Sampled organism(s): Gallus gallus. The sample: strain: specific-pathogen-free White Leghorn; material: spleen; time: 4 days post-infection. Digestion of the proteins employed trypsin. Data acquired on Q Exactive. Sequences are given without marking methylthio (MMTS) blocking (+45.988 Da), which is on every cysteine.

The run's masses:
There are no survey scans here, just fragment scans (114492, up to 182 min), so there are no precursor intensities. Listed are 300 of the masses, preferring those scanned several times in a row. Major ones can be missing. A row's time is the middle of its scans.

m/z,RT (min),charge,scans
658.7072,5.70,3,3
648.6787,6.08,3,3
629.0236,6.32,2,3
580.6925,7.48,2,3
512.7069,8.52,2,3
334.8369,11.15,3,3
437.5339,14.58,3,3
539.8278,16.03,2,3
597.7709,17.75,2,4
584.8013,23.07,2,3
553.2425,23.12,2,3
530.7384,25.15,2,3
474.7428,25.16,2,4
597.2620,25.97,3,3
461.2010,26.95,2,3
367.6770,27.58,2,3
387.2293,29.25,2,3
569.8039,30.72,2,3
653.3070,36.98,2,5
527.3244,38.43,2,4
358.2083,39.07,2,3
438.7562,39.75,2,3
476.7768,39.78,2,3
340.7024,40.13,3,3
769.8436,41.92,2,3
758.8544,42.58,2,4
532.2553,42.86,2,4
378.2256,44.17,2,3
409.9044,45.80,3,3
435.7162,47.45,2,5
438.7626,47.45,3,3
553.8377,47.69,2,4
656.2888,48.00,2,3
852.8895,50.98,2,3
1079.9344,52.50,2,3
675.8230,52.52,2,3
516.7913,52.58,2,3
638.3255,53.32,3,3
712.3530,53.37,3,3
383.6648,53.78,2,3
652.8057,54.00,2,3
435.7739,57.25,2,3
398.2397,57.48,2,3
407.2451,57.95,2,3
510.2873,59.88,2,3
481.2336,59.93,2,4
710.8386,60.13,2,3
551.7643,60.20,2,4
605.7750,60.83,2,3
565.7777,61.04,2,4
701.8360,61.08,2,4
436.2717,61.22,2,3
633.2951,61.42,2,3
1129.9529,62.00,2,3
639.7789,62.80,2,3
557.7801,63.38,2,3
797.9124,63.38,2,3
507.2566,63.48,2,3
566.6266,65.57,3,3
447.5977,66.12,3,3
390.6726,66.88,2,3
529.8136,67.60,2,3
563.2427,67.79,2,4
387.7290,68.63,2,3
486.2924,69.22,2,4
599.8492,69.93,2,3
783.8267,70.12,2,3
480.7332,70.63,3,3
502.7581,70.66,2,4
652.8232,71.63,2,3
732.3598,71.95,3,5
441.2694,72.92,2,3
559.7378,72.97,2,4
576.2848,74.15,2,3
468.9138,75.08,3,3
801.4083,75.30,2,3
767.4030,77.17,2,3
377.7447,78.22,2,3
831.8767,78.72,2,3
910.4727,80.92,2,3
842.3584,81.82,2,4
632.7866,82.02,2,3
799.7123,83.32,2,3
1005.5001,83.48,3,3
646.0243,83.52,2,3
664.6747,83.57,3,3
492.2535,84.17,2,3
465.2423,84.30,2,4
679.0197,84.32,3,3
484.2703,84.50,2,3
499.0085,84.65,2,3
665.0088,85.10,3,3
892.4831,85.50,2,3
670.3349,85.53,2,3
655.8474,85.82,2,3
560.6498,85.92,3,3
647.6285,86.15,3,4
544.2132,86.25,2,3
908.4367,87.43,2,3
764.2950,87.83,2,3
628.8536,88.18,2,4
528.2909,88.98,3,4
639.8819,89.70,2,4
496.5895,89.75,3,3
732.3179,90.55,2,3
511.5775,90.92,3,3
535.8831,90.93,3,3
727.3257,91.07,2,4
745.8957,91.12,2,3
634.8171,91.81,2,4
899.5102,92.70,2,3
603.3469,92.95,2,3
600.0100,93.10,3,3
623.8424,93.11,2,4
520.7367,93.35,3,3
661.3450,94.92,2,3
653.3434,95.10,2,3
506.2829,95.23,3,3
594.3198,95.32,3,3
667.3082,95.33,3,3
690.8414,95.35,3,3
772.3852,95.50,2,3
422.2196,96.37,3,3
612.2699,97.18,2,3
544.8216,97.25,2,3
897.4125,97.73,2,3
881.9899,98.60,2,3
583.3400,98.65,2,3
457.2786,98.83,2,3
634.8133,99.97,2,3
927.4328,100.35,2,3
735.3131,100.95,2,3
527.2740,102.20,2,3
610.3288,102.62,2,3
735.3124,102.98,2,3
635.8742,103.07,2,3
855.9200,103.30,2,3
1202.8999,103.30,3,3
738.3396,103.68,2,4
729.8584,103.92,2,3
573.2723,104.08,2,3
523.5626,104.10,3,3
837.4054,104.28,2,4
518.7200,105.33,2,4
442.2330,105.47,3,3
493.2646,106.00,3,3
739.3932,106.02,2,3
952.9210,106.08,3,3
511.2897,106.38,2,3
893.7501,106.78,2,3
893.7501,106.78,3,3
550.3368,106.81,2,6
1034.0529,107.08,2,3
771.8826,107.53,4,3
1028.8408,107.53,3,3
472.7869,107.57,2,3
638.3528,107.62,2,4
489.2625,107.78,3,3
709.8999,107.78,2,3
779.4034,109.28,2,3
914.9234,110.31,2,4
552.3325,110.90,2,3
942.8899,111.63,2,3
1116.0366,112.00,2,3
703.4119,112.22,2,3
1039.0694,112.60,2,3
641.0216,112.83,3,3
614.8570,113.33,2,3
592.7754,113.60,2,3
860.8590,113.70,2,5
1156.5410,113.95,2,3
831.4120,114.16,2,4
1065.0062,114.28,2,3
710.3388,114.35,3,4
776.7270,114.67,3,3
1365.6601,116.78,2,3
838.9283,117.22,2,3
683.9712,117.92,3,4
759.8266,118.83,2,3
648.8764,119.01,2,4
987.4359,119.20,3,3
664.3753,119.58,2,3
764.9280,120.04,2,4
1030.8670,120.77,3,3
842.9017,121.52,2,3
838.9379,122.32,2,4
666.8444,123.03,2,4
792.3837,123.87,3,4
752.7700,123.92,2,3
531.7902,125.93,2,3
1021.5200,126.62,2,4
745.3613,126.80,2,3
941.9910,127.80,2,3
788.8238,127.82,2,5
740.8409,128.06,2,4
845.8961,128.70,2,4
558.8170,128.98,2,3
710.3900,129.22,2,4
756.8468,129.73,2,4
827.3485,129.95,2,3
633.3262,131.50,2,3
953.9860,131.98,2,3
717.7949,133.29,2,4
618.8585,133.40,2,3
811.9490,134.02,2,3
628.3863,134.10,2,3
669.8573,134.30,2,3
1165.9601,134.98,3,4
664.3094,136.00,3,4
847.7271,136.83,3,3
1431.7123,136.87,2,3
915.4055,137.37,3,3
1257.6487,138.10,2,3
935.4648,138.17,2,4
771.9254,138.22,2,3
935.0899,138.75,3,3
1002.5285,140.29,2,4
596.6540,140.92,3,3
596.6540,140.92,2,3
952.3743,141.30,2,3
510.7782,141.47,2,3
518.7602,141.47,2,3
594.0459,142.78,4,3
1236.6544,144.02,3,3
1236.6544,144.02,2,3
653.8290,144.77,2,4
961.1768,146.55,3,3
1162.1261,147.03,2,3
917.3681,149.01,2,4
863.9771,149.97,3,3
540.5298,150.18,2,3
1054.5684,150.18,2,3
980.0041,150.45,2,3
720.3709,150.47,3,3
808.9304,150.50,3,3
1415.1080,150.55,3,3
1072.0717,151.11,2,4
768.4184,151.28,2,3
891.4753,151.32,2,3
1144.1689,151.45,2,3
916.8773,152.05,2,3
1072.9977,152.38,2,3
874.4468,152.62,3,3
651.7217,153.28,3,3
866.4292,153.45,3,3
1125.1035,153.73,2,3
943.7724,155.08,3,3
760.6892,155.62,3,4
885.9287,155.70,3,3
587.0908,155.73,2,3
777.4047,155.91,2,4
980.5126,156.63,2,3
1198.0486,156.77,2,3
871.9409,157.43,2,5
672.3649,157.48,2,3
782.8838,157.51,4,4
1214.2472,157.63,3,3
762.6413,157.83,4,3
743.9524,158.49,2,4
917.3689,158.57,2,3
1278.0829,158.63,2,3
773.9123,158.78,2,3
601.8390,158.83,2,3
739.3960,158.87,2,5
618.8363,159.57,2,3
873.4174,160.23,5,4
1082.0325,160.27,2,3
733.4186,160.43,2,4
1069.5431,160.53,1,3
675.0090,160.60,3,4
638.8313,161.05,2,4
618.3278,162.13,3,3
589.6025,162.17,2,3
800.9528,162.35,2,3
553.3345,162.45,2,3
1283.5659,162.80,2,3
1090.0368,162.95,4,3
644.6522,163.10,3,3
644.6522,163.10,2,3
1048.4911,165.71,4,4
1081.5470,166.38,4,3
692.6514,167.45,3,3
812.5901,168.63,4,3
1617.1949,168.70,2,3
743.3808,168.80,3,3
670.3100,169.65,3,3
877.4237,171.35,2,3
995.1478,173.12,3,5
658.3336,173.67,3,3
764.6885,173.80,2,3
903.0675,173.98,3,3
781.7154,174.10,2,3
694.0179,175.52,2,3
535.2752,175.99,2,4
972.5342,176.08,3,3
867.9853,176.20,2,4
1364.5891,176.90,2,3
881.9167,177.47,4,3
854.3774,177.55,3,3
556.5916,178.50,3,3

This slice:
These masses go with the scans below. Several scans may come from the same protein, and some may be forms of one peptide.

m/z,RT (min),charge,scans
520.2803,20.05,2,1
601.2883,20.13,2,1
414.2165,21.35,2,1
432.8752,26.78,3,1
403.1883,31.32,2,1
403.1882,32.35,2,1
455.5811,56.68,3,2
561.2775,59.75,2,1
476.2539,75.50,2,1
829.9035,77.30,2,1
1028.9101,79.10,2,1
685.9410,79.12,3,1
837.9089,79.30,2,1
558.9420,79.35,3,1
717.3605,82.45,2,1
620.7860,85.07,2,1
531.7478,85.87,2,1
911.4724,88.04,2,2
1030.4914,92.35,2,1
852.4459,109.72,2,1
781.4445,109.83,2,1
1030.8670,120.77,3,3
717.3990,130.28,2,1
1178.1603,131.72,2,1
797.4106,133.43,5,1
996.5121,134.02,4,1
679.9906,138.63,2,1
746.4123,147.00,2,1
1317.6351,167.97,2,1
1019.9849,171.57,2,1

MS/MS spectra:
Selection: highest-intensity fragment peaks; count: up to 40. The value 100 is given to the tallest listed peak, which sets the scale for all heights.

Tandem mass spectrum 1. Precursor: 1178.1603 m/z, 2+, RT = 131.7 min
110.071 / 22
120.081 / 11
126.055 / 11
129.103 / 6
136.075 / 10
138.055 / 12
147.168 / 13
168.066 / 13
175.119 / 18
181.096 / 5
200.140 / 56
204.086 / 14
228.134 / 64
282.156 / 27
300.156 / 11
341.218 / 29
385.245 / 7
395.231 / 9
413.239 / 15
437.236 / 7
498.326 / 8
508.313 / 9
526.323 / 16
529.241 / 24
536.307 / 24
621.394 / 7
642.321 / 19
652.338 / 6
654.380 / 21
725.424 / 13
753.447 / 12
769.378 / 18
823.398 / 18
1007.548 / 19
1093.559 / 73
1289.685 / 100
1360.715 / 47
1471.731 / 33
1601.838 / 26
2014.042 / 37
Fragment matches: 769.38 [y6], 1093.56 [y9], 1289.69 [y11], 1360.72 [y12], 1601.84 [y14], 1007.55 [y18++], 228.13 [b2], 341.22 [b3], 753.45 [b7], 129.10 [y1-H2O], 1471.73 [y13-NH3], 200.14 [a2], 300.16 [int PTT], 413.24 [int LPTT], 526.32 [int PTTLL], 654.38 [int PTTLLQ], 110.07 [imm(H)]
Best match: NILPTTLLQAPVPNLHEDIQK via the M+1 peak
Confidence in the match: 90%

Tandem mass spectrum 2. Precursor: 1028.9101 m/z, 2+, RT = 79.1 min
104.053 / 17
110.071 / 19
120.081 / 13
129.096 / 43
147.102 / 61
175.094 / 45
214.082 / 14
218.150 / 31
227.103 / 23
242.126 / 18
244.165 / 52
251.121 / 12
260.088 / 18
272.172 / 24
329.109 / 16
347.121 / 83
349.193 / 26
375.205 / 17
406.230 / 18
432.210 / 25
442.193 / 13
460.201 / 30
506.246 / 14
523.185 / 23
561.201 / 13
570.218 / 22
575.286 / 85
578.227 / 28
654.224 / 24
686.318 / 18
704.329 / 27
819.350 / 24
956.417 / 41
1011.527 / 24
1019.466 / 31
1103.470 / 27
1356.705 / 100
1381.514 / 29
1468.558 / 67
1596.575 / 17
Fragment matches: 218.15 [y2], 349.19 [y3], 575.29 [y5], 704.33 [y6], 819.35 [y7], 956.42 [y8], 1103.47 [y9], 1381.51 [y11], 1468.56 [y12], 347.12 [b4], 460.20 [b5], 686.32 [y6-H2O], 214.08 [b3-H2O], 329.11 [b4-H2O], 442.19 [b5-H2O], 432.21 [a5], 227.10 [int EP], 260.09 [int SGD], 104.05 [imm(M)], 110.07 [imm(H)], 120.08 [imm(F)]
Best match: SSGDLQSCEFHDEPEMAK via the M+1 peak
Confidence in the match: 99%

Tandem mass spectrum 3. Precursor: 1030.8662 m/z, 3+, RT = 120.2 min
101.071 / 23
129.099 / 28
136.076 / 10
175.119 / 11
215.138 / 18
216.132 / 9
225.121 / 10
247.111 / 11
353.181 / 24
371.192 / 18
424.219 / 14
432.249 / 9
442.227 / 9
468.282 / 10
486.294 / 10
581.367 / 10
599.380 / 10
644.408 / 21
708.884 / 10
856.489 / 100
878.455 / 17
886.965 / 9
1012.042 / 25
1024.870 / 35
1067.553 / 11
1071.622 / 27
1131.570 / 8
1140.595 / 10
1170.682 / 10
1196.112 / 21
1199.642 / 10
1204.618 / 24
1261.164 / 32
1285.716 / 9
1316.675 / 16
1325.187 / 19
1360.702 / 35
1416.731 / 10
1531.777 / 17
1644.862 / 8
Fragment matches: 175.12 [y1], 644.41 [y6], 856.49 [y8], 1071.62 [y10], 1170.68 [y11], 1285.72 [y12], 708.88 [y13++], 1531.78 [y14], 1644.86 [y15], 886.97 [y16++], 1012.04 [y18++], 1140.60 [y20++], 1204.62 [y21++], 1261.16 [y22++], 1325.19 [y23++], 1360.70 [y24++], 371.19 [b3], 442.23 [b4], 878.46 [y16-NH3++], 1067.55 [y19-NH3++], 1131.57 [y20-H2O++], 1196.11 [y21-NH3++], 1316.68 [y23-NH3++], 225.12 [b2-H2O], 353.18 [b3-H2O], 424.22 [b4-H2O], 215.14 [a2], 1024.87 [precursor-H2O+++], 216.13 [int SK], 101.07 [imm(Q)]
Best match: ELQAQLQEQHIQIDMDVSKPDLTAALR
Confidence in the match: 99%

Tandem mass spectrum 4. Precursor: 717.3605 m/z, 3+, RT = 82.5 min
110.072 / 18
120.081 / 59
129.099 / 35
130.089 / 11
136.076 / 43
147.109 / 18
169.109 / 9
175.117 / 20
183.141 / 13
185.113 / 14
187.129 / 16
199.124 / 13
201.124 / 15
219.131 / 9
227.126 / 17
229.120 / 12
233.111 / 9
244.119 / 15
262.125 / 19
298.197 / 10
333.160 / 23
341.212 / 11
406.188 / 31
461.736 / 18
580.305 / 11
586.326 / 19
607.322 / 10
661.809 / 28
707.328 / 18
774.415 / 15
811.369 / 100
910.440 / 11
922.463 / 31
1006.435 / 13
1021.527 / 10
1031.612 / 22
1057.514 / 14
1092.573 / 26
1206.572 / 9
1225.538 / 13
Fragment matches: 175.12 [y1], 811.37 [y7], 406.19 [y7++], 910.44 [y8], 1057.51 [y9], 607.32 [b6], 922.46 [b9], 461.74 [b9++], 1021.53 [b10], 1092.57 [b11], 201.12 [int VT], 110.07 [imm(H)], 120.08 [imm(F)]
Best match: EAHGIVVTDVAFVPESEHGR via the M+1 peak
Confidence in the match: 90%

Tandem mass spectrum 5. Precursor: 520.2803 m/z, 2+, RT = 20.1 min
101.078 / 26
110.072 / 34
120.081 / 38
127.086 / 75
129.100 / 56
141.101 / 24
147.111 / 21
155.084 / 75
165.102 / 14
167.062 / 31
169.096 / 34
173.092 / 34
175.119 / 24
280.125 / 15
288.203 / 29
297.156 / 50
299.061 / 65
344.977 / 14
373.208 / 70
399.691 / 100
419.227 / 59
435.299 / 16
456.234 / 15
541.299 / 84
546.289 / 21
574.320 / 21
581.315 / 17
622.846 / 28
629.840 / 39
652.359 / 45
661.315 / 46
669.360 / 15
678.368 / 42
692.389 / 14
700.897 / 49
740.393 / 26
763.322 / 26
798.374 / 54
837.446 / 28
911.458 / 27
Fragment matches: 175.12 [y1], 288.20 [y2], 546.29 [y4], 661.32 [y5], 798.37 [y6], 399.69 [y6++], 911.46 [y7], 456.23 [y7++], 110.07 [imm(H)]
Best match: KLHDEEIR
Confidence in the match: 99%

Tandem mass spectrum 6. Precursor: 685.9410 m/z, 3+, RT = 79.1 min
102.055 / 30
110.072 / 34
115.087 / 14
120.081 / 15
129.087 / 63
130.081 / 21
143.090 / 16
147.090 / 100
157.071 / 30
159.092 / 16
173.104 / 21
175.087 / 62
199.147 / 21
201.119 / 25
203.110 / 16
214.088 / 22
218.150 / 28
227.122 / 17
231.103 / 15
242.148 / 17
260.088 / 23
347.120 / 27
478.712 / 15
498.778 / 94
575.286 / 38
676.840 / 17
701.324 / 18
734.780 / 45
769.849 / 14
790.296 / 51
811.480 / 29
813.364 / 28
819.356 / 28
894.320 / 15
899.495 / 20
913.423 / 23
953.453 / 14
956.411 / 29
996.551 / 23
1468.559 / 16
Fragment matches: 218.15 [y2], 575.29 [y5], 819.36 [y7], 956.41 [y8], 478.71 [y8++], 1468.56 [y12], 734.78 [y12++], 347.12 [b4], 790.30 [y13-NH3++], 260.09 [int SGD], 102.06 [imm(E)], 110.07 [imm(H)], 120.08 [imm(F)]
Best match: SSGDLQSCEFHDEPEMAK
Confidence in the match: 90%

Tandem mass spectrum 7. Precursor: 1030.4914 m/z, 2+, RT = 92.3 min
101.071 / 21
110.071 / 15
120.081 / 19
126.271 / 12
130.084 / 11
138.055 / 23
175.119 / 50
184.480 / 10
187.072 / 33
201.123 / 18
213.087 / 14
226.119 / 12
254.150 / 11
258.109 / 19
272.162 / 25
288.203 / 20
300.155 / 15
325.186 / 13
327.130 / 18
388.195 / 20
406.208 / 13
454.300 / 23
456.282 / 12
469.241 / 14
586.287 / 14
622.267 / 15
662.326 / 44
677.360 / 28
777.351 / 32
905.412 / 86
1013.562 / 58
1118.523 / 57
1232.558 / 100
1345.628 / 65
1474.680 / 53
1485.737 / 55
Fragment matches: 175.12 [y1], 288.20 [y2], 662.33 [y5], 777.35 [y6], 905.41 [y7], 1118.52 [y9], 1232.56 [y10], 1345.63 [y11], 1474.68 [y12], 187.07 [b2], 300.16 [b3], 586.29 [b6], 272.16 [a3], 201.12 [int IS], 258.11 [int QE], 101.07 [imm(Q)]
Best match: GEISAQELNNVQDNEMLR
Confidence in the match: 99%

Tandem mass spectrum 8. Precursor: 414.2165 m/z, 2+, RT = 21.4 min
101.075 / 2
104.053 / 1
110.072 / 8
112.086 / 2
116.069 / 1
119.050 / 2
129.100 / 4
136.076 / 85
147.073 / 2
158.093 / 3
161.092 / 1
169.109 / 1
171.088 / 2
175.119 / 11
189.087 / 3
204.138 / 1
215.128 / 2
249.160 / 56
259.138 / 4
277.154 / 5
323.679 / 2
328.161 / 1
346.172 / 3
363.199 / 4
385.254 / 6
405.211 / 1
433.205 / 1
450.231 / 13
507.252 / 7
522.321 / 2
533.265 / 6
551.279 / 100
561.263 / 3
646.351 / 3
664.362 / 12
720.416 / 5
Fragment matches: 175.12 [y1], 363.20 [y3], 450.23 [y4], 551.28 [y5], 664.36 [y6], 277.15 [b2], 158.09 [y1-NH3], 259.14 [y2-NH3], 346.17 [y3-NH3], 433.21 [y4-NH3], 533.27 [y5-H2O], 646.35 [y6-H2O], 323.68 [y6-H2O++], 249.16 [a2], 405.21 [precursor-H2O++], 161.09 [int TS-CO], 189.09 [int TS], 112.09 [imm(R-NH3)], 136.08 [imm(Y)]
Best match: YITSSTR
Confidence in the match: 99%

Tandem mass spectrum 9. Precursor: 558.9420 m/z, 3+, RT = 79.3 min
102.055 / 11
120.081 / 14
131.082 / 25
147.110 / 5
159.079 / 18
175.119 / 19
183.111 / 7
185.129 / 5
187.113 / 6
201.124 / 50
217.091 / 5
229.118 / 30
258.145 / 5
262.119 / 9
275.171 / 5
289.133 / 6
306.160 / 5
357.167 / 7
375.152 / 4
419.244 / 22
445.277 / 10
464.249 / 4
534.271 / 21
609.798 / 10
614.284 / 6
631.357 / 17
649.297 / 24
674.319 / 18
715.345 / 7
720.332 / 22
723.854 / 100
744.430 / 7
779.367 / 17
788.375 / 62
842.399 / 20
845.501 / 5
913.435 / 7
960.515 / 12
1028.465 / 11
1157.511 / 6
Fragment matches: 175.12 [y1], 306.16 [y2], 419.24 [y3], 534.27 [y4], 649.30 [y5], 720.33 [y6], 609.80 [y10++], 674.32 [y11++], 723.85 [y12++], 788.38 [y13++], 229.12 [b2], 842.40 [b7], 289.13 [y2-NH3], 715.35 [y12-NH3++], 779.37 [y13-H2O++], 201.12 [a2], 185.13 [int LA], 102.06 [imm(E)]
Best match: VEVERDNLADDIMR
Confidence in the match: 99%
Probable co-eluting peptide: SADTLWGIQK [z=2] - 275.17 [y2], 375.15 [b4], 445.28 [y4], 631.36 [y5], 960.52 [y8]

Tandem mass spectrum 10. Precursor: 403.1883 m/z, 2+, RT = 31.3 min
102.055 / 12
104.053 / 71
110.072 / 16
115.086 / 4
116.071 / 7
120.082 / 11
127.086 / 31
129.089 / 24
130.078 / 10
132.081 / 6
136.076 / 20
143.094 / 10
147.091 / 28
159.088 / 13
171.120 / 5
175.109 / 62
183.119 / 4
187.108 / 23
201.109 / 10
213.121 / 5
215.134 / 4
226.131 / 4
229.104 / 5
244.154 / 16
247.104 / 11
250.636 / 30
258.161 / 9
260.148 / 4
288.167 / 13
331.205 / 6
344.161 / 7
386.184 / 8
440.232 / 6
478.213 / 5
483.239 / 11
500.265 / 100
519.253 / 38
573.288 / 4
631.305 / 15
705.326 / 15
Fragment matches: 500.27 [y4], 250.64 [y4++], 631.31 [y5], 386.18 [y3-NH3], 483.24 [y4-NH3], 104.05 [imm(M)]
Best match: SSMPPMR
Confidence in the match: 85%

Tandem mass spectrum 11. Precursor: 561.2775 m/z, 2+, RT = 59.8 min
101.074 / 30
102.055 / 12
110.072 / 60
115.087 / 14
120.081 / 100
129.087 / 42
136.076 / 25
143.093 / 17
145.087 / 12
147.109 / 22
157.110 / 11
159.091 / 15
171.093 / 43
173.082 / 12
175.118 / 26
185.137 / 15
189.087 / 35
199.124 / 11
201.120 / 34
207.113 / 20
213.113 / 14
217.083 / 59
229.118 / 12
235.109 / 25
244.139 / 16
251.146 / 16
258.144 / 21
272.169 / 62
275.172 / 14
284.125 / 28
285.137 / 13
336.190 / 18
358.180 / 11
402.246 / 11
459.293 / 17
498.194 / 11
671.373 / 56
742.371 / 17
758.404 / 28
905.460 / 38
Fragment matches: 275.17 [y2], 459.29 [y4], 671.37 [y6], 336.19 [y6++], 758.40 [y7], 217.08 [b2], 258.14 [y2-NH3], 189.09 [a2], 284.13 [int PDA], 120.08 [imm(F)]
Best match: TDFSPDALQK
Confidence in the match: 99%

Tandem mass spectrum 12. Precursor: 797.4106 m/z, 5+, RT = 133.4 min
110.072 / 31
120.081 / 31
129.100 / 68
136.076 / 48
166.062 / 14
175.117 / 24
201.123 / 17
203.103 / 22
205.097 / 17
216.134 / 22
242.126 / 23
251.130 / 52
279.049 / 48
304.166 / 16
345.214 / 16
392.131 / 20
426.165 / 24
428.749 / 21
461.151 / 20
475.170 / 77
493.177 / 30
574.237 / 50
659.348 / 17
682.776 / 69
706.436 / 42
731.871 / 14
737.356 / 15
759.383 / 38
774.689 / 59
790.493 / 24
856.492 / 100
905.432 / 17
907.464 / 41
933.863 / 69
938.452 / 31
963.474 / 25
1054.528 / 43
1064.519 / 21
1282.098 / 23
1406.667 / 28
Fragment matches: 175.12 [y1], 856.49 [y8], 428.75 [y8++], 907.46 [y24+++], 737.36 [b6], 731.87 [b12++], 938.45 [b23+++], 110.07 [imm(H)]
Best match: LHDEEIRELQAQLQEQHIQIDMDVSKPDLTAALR
Confidence in the match: 60%

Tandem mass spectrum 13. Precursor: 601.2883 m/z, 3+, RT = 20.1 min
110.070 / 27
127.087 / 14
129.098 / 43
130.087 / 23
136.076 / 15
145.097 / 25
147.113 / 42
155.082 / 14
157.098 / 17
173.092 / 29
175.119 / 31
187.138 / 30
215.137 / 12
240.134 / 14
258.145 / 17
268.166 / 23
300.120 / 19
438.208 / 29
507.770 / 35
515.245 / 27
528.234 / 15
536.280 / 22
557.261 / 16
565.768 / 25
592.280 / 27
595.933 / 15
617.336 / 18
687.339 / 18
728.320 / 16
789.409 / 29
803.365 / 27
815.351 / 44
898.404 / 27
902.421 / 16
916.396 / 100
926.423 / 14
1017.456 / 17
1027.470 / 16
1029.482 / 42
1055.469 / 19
Fragment matches: 175.12 [y1], 157.10 [b2], 557.26 [b6], 1027.47 [b10]
Best match: VGVDADQENVGVPESER via the M+2 peak
Confidence in the match: 45%

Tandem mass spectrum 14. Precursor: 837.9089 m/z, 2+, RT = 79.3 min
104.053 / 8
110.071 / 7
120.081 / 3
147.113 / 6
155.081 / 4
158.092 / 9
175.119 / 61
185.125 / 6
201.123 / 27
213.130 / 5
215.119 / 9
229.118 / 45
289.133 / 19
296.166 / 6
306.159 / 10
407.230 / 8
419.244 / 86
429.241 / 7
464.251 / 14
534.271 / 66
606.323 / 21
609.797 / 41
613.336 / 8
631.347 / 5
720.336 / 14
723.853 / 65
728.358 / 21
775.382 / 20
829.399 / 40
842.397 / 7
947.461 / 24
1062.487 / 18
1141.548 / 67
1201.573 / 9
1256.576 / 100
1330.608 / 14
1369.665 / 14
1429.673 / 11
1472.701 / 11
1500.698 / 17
Same neutral mass as scan 9, in a different charge state and at about the same time. Shared peaks include that scan's b7, y1, y2, y3, y4, y6, y10++ and y12++.
Fragment matches: 175.12 [y1], 306.16 [y2], 419.24 [y3], 534.27 [y4], 720.34 [y6], 947.46 [y8], 1062.49 [y9], 609.80 [y10++], 723.85 [y12++], 229.12 [b2], 613.34 [b5], 728.36 [b6], 842.40 [b7], 1141.55 [b10], 1256.58 [b11], 1369.67 [b12], 1500.70 [b13], 158.09 [y1-NH3], 289.13 [y2-NH3], 1201.57 [y10-NH3], 1330.61 [y11-NH3], 1429.67 [y12-NH3], 201.12 [a2], 1472.70 [a13], 829.40 [precursor-NH3++], 104.05 [imm(M)]
Best match: VEVERDNLADDIMR
Confidence in the match: 99%

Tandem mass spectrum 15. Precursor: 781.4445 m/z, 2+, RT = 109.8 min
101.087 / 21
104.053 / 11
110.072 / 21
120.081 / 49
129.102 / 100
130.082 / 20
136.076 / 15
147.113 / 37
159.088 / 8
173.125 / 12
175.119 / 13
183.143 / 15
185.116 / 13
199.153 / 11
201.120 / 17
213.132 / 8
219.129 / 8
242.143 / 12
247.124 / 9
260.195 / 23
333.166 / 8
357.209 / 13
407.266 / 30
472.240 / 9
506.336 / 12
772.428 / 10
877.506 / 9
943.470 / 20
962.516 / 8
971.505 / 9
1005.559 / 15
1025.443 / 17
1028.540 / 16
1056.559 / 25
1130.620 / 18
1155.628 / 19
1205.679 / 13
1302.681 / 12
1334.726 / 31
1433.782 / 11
Fragment matches: 147.11 [y1], 260.20 [y2], 407.27 [y3], 506.34 [y4], 877.51 [y7], 1005.56 [y8], 1205.68 [y10], 1334.73 [y11], 1433.78 [y12], 357.21 [b3], 943.47 [b8], 472.24 [b8++], 1056.56 [b9], 1155.63 [b10], 1302.68 [b11], 129.10 [y1-H2O], 772.43 [precursor-H2O++], 120.08 [imm(F)]
Best match: KVESLQEEIVFLK
Confidence in the match: 99%

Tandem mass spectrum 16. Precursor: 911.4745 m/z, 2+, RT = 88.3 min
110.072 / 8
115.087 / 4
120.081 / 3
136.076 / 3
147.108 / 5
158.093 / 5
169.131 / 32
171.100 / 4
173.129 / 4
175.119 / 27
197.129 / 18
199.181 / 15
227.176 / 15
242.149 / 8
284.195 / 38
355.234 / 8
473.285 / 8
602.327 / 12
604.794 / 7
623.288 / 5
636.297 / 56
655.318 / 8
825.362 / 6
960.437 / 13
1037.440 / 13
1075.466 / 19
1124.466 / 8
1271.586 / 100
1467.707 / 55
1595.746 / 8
Fragment matches: 175.12 [y1], 473.29 [y4], 602.33 [y5], 960.44 [y8], 1075.47 [y9], 1271.59 [y11], 636.30 [y11++], 1467.71 [y13], 227.18 [b2], 284.20 [b3], 355.23 [b4], 158.09 [y1-NH3], 199.18 [a2], 197.13 [int PV], 242.15 [int LQ]
Best match: LLGAPVPVDENDEGLQR
Confidence in the match: 99%

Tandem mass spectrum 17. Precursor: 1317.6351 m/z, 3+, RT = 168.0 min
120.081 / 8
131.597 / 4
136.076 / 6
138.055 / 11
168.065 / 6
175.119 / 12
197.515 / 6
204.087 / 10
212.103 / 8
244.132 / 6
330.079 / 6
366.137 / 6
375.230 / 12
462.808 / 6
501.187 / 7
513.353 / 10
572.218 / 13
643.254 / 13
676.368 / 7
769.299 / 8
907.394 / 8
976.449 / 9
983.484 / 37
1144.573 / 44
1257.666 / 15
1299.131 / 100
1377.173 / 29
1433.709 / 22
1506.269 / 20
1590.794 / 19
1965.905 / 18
Fragment matches: 175.12 [y1], 375.23 [y3], 676.37 [y6], 1144.57 [y10], 1257.67 [y11], 983.48 [y17++], 1299.13 [y23++], 1377.17 [y25++], 1433.71 [y26++], 1590.79 [y29++], 769.30 [b7], 244.13 [y4-NH3++], 1965.91 [b19-H2O], 212.10 [int PN], 120.08 [imm(F)], 136.08 [imm(Y)]
Best match: SCGQSFISQVLGVPNYGSIPQNMTHLPELETAESIR via the M+2 peak
Confidence in the match: 90%

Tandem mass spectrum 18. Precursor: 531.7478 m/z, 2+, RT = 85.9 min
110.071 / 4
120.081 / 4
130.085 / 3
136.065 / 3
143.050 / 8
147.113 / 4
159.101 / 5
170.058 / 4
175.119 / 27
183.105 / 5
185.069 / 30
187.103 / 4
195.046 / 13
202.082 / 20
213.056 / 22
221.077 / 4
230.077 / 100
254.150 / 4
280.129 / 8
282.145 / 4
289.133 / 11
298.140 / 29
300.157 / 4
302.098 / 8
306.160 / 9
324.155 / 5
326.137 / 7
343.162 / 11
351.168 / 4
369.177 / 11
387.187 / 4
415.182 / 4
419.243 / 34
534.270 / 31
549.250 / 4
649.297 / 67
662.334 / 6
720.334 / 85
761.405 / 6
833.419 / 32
Compared with scan 14, this peptide measures about 612.32 Da lighter. The peaks in common include scan 14's y1, y2, y3, y4 and y6. Moved by the same mass: that scan's b7 to 230.08 (b2 here).
Fragment matches: 175.12 [y1], 306.16 [y2], 419.24 [y3], 534.27 [y4], 649.30 [y5], 720.33 [y6], 833.42 [y7], 230.08 [b2], 343.16 [b3], 289.13 [y2-NH3], 326.14 [b3-NH3], 202.08 [a2], 300.16 [int LAD], 302.10 [int ADD], 415.18 [int LADD]
Best match: DNLADDIMR
Confidence in the match: 99%

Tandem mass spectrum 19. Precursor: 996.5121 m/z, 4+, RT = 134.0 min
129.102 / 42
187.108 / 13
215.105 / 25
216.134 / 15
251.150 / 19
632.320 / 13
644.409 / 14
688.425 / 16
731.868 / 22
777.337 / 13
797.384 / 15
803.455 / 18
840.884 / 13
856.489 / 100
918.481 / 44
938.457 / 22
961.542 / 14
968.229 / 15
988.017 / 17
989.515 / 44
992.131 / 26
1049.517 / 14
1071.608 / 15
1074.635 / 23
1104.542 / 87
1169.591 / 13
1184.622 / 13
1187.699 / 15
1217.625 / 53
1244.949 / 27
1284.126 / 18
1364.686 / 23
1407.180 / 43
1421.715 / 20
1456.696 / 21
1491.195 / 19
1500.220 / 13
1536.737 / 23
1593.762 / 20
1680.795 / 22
Relative to scan 3, the neutral mass is about 892.44 Da heavier. Shared peaks include scan 3's y6, y8 and y10.
Fragment matches: 644.41 [y6], 856.49 [y8], 1071.61 [y10], 251.15 [b2], 632.32 [b10++], 731.87 [b12++], 1049.52 [b17++], 1407.18 [b23++], 938.46 [b23+++], 1500.22 [b25++], 1217.63 [b20-H2O++]
Best match: LHDEEIRELQAQLQEQHIQIDMDVSKPDLTAALR
Confidence in the match: 90%

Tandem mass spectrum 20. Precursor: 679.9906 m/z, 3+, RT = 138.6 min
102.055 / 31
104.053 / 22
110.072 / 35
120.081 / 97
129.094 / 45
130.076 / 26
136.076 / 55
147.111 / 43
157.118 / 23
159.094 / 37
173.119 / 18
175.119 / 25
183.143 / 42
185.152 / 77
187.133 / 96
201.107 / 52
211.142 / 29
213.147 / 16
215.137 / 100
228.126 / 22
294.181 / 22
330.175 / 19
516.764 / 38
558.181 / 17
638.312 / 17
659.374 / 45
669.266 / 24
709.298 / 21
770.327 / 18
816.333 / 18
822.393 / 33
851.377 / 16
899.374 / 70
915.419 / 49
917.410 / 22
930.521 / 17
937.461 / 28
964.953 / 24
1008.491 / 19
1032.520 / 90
Fragment matches: 147.11 [y1], 294.18 [y2], 638.31 [y5], 937.46 [y8], 1008.49 [y9], 669.27 [b6], 816.33 [b7], 899.37 [b8-H2O], 102.06 [imm(E)], 104.05 [imm(M)], 110.07 [imm(H)], 120.08 [imm(F)]
Best match: MHDAVDFTLADAINTEFK
Confidence in the match: 90%

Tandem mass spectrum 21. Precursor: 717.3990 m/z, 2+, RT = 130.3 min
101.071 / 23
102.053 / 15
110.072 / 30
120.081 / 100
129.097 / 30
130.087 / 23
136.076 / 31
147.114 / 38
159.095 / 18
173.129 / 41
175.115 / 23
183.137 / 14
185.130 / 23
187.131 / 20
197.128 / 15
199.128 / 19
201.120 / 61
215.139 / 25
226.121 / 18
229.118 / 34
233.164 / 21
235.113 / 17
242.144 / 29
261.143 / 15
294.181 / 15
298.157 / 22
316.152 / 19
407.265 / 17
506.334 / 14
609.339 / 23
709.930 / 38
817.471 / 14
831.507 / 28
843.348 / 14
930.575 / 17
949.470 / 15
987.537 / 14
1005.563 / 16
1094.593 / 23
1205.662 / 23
Compared with scan 15, the neutral mass is about 128.09 Da lighter. Shared peaks include that scan's y1, y3, y4, y8 and y10. Shifted by that mass: scan 15's b3 to 229.12 (b2 here).
Fragment matches: 147.11 [y1], 407.27 [y3], 506.33 [y4], 1005.56 [y8], 1205.66 [y10], 229.12 [b2], 316.15 [b3], 130.09 [y1-NH3], 987.54 [y8-H2O], 201.12 [a2], 101.07 [imm(Q)], 120.08 [imm(F)]
Best match: VESLQEEIVFLK
Confidence in the match: 99%

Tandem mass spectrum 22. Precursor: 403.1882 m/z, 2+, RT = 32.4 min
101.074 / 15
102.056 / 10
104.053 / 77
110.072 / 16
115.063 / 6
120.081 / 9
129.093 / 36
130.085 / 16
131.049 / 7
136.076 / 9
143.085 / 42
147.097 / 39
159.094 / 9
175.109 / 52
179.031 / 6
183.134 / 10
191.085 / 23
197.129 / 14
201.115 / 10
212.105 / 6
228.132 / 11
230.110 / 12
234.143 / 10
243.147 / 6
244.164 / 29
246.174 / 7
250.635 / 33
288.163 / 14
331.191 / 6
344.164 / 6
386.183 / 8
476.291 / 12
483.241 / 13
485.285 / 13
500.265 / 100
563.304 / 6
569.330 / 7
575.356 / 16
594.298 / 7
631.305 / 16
The same precursor as scan 10. The peaks in common include scan 10's y4, y4++ and y5.
Fragment matches: 500.27 [y4], 250.64 [y4++], 631.31 [y5], 386.18 [y3-NH3], 483.24 [y4-NH3], 104.05 [imm(M)]
Best match: SSMPPMR
Confidence in the match: 80%

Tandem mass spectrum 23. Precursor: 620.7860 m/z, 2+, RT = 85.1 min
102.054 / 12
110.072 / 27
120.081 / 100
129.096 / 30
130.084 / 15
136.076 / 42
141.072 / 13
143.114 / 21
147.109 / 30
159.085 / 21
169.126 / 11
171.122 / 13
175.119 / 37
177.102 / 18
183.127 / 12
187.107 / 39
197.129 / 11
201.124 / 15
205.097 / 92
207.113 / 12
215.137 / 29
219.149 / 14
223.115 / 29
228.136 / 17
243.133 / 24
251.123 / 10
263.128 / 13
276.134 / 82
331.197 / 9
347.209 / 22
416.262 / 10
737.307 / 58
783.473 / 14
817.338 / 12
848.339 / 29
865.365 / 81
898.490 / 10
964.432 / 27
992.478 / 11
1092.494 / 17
Fragment matches: 175.12 [y1], 416.26 [y4], 737.31 [y7], 865.37 [y8], 964.43 [y9], 1092.49 [y11], 205.10 [b2], 276.13 [b3], 848.34 [y8-NH3], 177.10 [a2], 228.14 [int VQ], 120.08 [imm(F)]
Best match: FGAVQDGCGALR via the M+1 peak
Confidence in the match: 99%

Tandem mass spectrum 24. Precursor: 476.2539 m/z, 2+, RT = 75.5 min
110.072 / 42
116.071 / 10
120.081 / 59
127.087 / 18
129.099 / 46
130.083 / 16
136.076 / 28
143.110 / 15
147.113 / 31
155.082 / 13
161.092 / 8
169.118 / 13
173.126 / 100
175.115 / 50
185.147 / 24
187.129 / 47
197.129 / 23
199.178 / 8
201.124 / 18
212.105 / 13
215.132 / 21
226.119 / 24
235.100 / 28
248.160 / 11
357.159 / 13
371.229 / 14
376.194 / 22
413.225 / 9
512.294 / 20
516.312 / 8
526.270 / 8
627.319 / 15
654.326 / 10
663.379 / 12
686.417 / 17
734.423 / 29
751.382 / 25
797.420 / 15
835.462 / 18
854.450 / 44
Fragment matches: 147.11 [y1], 248.16 [y2], 526.27 [y4], 654.33 [y5], 751.38 [y6], 376.19 [y6++], 201.12 [b2], 173.13 [a2], 357.16 [int PQM], 120.08 [imm(F)]
Best match: SLPQMFTK
Confidence in the match: 99%

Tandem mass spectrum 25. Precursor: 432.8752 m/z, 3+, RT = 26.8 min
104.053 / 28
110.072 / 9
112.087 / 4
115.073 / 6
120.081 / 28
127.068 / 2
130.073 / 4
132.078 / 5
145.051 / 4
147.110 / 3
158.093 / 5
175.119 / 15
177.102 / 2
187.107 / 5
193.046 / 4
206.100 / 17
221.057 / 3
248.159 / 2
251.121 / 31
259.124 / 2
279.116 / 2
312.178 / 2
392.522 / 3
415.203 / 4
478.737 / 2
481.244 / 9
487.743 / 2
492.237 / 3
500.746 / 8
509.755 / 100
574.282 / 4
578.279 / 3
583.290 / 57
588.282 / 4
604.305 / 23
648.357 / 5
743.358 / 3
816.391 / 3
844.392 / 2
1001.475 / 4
Fragment matches: 175.12 [y1], 604.31 [y6], 481.24 [y10++], 509.76 [y11++], 583.29 [y12++], 279.12 [b2], 158.09 [y1-NH3], 130.07 [y2-NH3++], 1001.48 [y11-NH3], 500.75 [y11-H2O++], 574.28 [y12-H2O++], 251.12 [a2], 104.05 [imm(M)], 112.09 [imm(R-NH3)], 120.08 [imm(F)]
Best match: MFGGGSRPSSGTR
Confidence in the match: 90%

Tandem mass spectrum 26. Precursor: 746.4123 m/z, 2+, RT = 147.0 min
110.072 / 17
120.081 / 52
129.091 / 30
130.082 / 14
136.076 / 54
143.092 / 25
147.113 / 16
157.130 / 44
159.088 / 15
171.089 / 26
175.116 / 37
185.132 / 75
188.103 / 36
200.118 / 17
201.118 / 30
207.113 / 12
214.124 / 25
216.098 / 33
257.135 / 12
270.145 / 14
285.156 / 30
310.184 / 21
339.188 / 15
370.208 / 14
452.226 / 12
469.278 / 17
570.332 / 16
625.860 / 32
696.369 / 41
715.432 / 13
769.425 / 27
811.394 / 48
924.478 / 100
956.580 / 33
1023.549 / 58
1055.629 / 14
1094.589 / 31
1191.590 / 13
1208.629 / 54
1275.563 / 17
Fragment matches: 696.37 [y6], 811.39 [y7], 924.48 [y8], 1023.55 [y9], 1094.59 [y10], 1208.63 [y11], 185.13 [b2], 469.28 [b5], 1191.59 [y11-NH3], 285.16 [int VNA], 136.08 [imm(Y)]
Best match: ALVNAVIDSLSAYR
Confidence in the match: 99%

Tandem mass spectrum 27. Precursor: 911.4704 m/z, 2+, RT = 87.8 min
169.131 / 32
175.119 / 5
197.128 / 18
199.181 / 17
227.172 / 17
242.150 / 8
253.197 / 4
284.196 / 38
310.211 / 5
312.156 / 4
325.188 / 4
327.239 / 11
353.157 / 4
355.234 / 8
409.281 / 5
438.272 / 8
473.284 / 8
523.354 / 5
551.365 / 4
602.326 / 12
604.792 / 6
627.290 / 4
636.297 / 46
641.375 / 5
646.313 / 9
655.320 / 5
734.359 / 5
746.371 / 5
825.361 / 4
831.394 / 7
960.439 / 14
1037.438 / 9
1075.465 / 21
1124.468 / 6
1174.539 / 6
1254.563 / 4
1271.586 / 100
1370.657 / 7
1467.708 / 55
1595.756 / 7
Same precursor as scan 16. The peaks in common include that scan's y1, y4, y5, y8, y9, y11, y11++ and y13.
Fragment matches: 175.12 [y1], 473.28 [y4], 602.33 [y5], 831.39 [y7], 960.44 [y8], 1075.47 [y9], 1174.54 [y10], 1271.59 [y11], 636.30 [y11++], 1370.66 [y12], 1467.71 [y13], 734.36 [y13++], 1595.76 [y15], 227.17 [b2], 284.20 [b3], 355.23 [b4], 1254.56 [y11-NH3], 627.29 [y11-H2O++], 199.18 [a2], 327.24 [a4], 197.13 [int PV], 242.15 [int LQ], 312.16 [int PVD], 325.19 [int GAPV]
Best match: LLGAPVPVDENDEGLQR
Confidence in the match: 99%

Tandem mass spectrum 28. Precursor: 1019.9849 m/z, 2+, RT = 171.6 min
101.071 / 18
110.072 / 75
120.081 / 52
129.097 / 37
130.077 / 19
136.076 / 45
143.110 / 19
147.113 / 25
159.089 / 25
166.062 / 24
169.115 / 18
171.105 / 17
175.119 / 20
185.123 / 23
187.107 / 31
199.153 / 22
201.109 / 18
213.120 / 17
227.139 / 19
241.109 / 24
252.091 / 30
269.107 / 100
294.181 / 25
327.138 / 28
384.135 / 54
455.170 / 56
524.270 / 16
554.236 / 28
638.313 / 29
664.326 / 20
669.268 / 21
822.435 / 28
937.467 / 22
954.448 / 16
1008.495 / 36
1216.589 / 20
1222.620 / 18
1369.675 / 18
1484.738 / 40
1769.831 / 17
Fragment matches: 147.11 [y1], 294.18 [y2], 524.27 [y4], 638.31 [y5], 822.44 [y7], 937.47 [y8], 1008.50 [y9], 1222.62 [y11], 1369.68 [y12], 1484.74 [y13], 1769.83 [y16], 269.11 [b2], 384.14 [b3], 455.17 [b4], 554.24 [b5], 669.27 [b6], 241.11 [a2], 110.07 [imm(H)], 120.08 [imm(F)]
Best match: MHDAVDFTLADAINTEFK via the M+1 peak
Confidence in the match: 99%

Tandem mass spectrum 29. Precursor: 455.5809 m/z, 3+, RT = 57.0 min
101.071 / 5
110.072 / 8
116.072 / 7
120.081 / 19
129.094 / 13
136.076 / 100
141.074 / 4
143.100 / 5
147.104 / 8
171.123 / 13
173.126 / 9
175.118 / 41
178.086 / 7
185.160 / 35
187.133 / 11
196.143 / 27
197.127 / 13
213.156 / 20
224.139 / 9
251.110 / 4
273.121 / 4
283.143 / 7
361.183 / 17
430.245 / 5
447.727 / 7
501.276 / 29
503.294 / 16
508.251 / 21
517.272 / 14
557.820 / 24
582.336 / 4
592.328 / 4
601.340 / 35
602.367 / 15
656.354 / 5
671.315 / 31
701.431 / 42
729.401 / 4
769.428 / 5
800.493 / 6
Fragment matches: 175.12 [y1], 517.27 [y5], 501.28 [y10++], 557.82 [y11++], 601.34 [y12++], 656.35 [y6-NH3], 769.43 [y7-NH3], 592.33 [y12-H2O++], 136.08 [imm(Y)]
Best match: YSLGSALRPSSAR
Confidence in the match: 90%

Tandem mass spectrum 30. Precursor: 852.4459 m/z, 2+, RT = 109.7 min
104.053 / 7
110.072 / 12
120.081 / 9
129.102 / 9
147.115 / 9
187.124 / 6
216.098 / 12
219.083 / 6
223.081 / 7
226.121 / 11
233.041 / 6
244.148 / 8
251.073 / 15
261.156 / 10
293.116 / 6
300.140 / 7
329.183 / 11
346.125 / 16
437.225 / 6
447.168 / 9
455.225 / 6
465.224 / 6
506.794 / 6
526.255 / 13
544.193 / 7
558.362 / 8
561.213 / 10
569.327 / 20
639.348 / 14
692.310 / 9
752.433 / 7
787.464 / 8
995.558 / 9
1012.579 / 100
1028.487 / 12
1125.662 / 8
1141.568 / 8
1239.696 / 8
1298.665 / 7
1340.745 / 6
Fragment matches: 147.12 [y1], 261.16 [y2], 558.36 [y5], 787.46 [y7], 1012.58 [y9], 506.79 [y9++], 1125.66 [y10], 1239.70 [y11], 1340.75 [y12], 692.31 [b6], 129.10 [y1-H2O], 995.56 [y9-NH3], 233.04 [b2-H2O], 346.13 [b3-H2O], 447.17 [b4-H2O], 561.21 [b5-H2O], 216.10 [int TN], 329.18 [int LTN], 455.23 [int PQTQ], 639.35 [int PQTQAL]
Best match: CTLTNIPQTQALLNK
Confidence in the match: 99%

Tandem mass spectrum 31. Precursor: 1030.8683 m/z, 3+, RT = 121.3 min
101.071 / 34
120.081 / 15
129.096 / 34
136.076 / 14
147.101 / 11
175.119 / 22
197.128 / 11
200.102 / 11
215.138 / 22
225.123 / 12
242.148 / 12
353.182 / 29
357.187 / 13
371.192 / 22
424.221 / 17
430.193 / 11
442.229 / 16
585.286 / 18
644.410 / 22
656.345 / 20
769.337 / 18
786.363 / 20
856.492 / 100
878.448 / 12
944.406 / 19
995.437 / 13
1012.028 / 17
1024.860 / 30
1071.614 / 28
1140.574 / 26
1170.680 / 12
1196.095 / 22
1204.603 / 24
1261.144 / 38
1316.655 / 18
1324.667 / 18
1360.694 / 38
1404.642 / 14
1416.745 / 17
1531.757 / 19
Same precursor as scan 3. Recurring here: that scan's y10, y11, y14, y18++, y20++, y21++, y22++ and y24++.
Fragment matches: 175.12 [y1], 644.41 [y6], 856.49 [y8], 1071.61 [y10], 1170.68 [y11], 1416.75 [y13], 1531.76 [y14], 1012.03 [y18++], 1140.57 [y20++], 1204.60 [y21++], 1261.14 [y22++], 1360.69 [y24++], 371.19 [b3], 442.23 [b4], 878.45 [y16-NH3++], 1196.10 [y21-NH3++], 1316.66 [y23-NH3++], 225.12 [b2-H2O], 353.18 [b3-H2O], 424.22 [b4-H2O], 215.14 [a2], 1024.86 [precursor-H2O+++], 200.10 [int QA], 242.15 [int LQ], 101.07 [imm(Q)]
Best match: ELQAQLQEQHIQIDMDVSKPDLTAALR
Confidence in the match: 99%

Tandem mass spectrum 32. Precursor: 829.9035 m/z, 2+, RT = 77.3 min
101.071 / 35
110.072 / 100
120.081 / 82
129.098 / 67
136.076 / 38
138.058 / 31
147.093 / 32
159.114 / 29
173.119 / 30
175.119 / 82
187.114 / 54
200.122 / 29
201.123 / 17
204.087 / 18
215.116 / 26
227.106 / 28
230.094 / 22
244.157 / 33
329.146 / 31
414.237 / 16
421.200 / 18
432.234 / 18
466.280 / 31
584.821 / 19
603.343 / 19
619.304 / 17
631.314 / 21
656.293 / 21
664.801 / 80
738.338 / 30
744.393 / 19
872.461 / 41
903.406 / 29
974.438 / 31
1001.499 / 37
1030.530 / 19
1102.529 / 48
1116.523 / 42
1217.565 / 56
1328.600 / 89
Fragment matches: 175.12 [y1], 631.31 [y5], 744.39 [y6], 872.46 [y8], 1001.50 [y9], 1116.52 [y10], 1217.57 [y11], 329.15 [b3]
Best match: VDNLTDEGALNINDR
Confidence in the match: 99%

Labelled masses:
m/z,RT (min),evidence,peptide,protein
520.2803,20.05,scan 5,KLHDEEIR,VIM
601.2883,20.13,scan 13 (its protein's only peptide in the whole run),VGVDADQENVGVPESER via the M+2 peak (only a guess),"SLC9A6, if the peptide is right (rests on one peptide)"
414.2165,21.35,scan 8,YITSSTR,VIM
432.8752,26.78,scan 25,MFGGGSRPSSGTR,VIM
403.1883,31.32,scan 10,SSMPPMR,VIM
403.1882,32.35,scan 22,SSMPPMR (uncertain),"VIM, if the peptide is right"
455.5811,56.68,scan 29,YSLGSALRPSSAR,VIM
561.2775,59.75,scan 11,TDFSPDALQK,PREB
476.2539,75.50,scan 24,SLPQMFTK,SEC24A
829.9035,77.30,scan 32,VDNLTDEGALNINDR,SEC24A
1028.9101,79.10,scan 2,SSGDLQSCEFHDEPEMAK via the M+1 peak,Cystatin (P01038)
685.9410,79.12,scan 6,SSGDLQSCEFHDEPEMAK,Cystatin (P01038)
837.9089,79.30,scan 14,VEVERDNLADDIMR,VIM
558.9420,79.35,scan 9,VEVERDNLADDIMR,VIM
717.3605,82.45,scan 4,EAHGIVVTDVAFVPESEHGR via the M+1 peak,PREB
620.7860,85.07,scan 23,FGAVQDGCGALR via the M+1 peak,PREB
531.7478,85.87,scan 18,DNLADDIMR,VIM
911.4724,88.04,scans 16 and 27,LLGAPVPVDENDEGLQR,Cystatin (P01038)
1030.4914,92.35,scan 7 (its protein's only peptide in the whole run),GEISAQELNNVQDNEMLR,SLC9A6 (rests on one peptide)
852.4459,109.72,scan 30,CTLTNIPQTQALLNK,SEC24A
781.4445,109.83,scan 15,KVESLQEEIVFLK,a variant or close relative of VIM
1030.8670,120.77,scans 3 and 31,ELQAQLQEQHIQIDMDVSKPDLTAALR,VIM
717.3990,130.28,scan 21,VESLQEEIVFLK,VIM
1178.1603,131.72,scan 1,NILPTTLLQAPVPNLHEDIQK via the M+1 peak,SEC24A
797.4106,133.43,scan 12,LHDEEIRELQAQLQEQHIQIDMDVSKPDLTAALR (uncertain),"VIM, if the peptide is right"
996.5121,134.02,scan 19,LHDEEIRELQAQLQEQHIQIDMDVSKPDLTAALR,VIM
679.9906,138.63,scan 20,MHDAVDFTLADAINTEFK,VIM
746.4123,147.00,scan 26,ALVNAVIDSLSAYR,SEC24A
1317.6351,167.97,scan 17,SCGQSFISQVLGVPNYGSIPQNMTHLPELETAESIR via the M+2 peak,SEC24A
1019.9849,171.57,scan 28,MHDAVDFTLADAINTEFK via the M+1 peak,VIM

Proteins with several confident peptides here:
- Scans 1, 17, 24, 26, 30 and 32: 6 peptides of SEC24 homolog A, COPII coat complex component (SEC24A, E1BSA7). These scans cover residues 365-385, 395-409, 608-615, 873-886, 956-970 and 1006-1041 of its 1100 residues.
- Scans 2, 6, 16 and 27: 2 peptides of Cystatin (P01038). These scans cover residues 30-46 and 97-114 of its 139 residues.
- Scans 3, 5, 8, 9, 10, 14, 15, 18, 19, 20, 21, 25, 28, 29 and 31: 12 peptides of Vimentin (VIM, P09654) or of its close relatives. Scans 12 and 22 may belong here too.
- Scans 4, 11 and 23: 3 peptides of Prolactin regulatory element binding (PREB, A0A8V0XWC7). These scans cover residues 143-152, 246-257 and 334-353 of its 492 residues.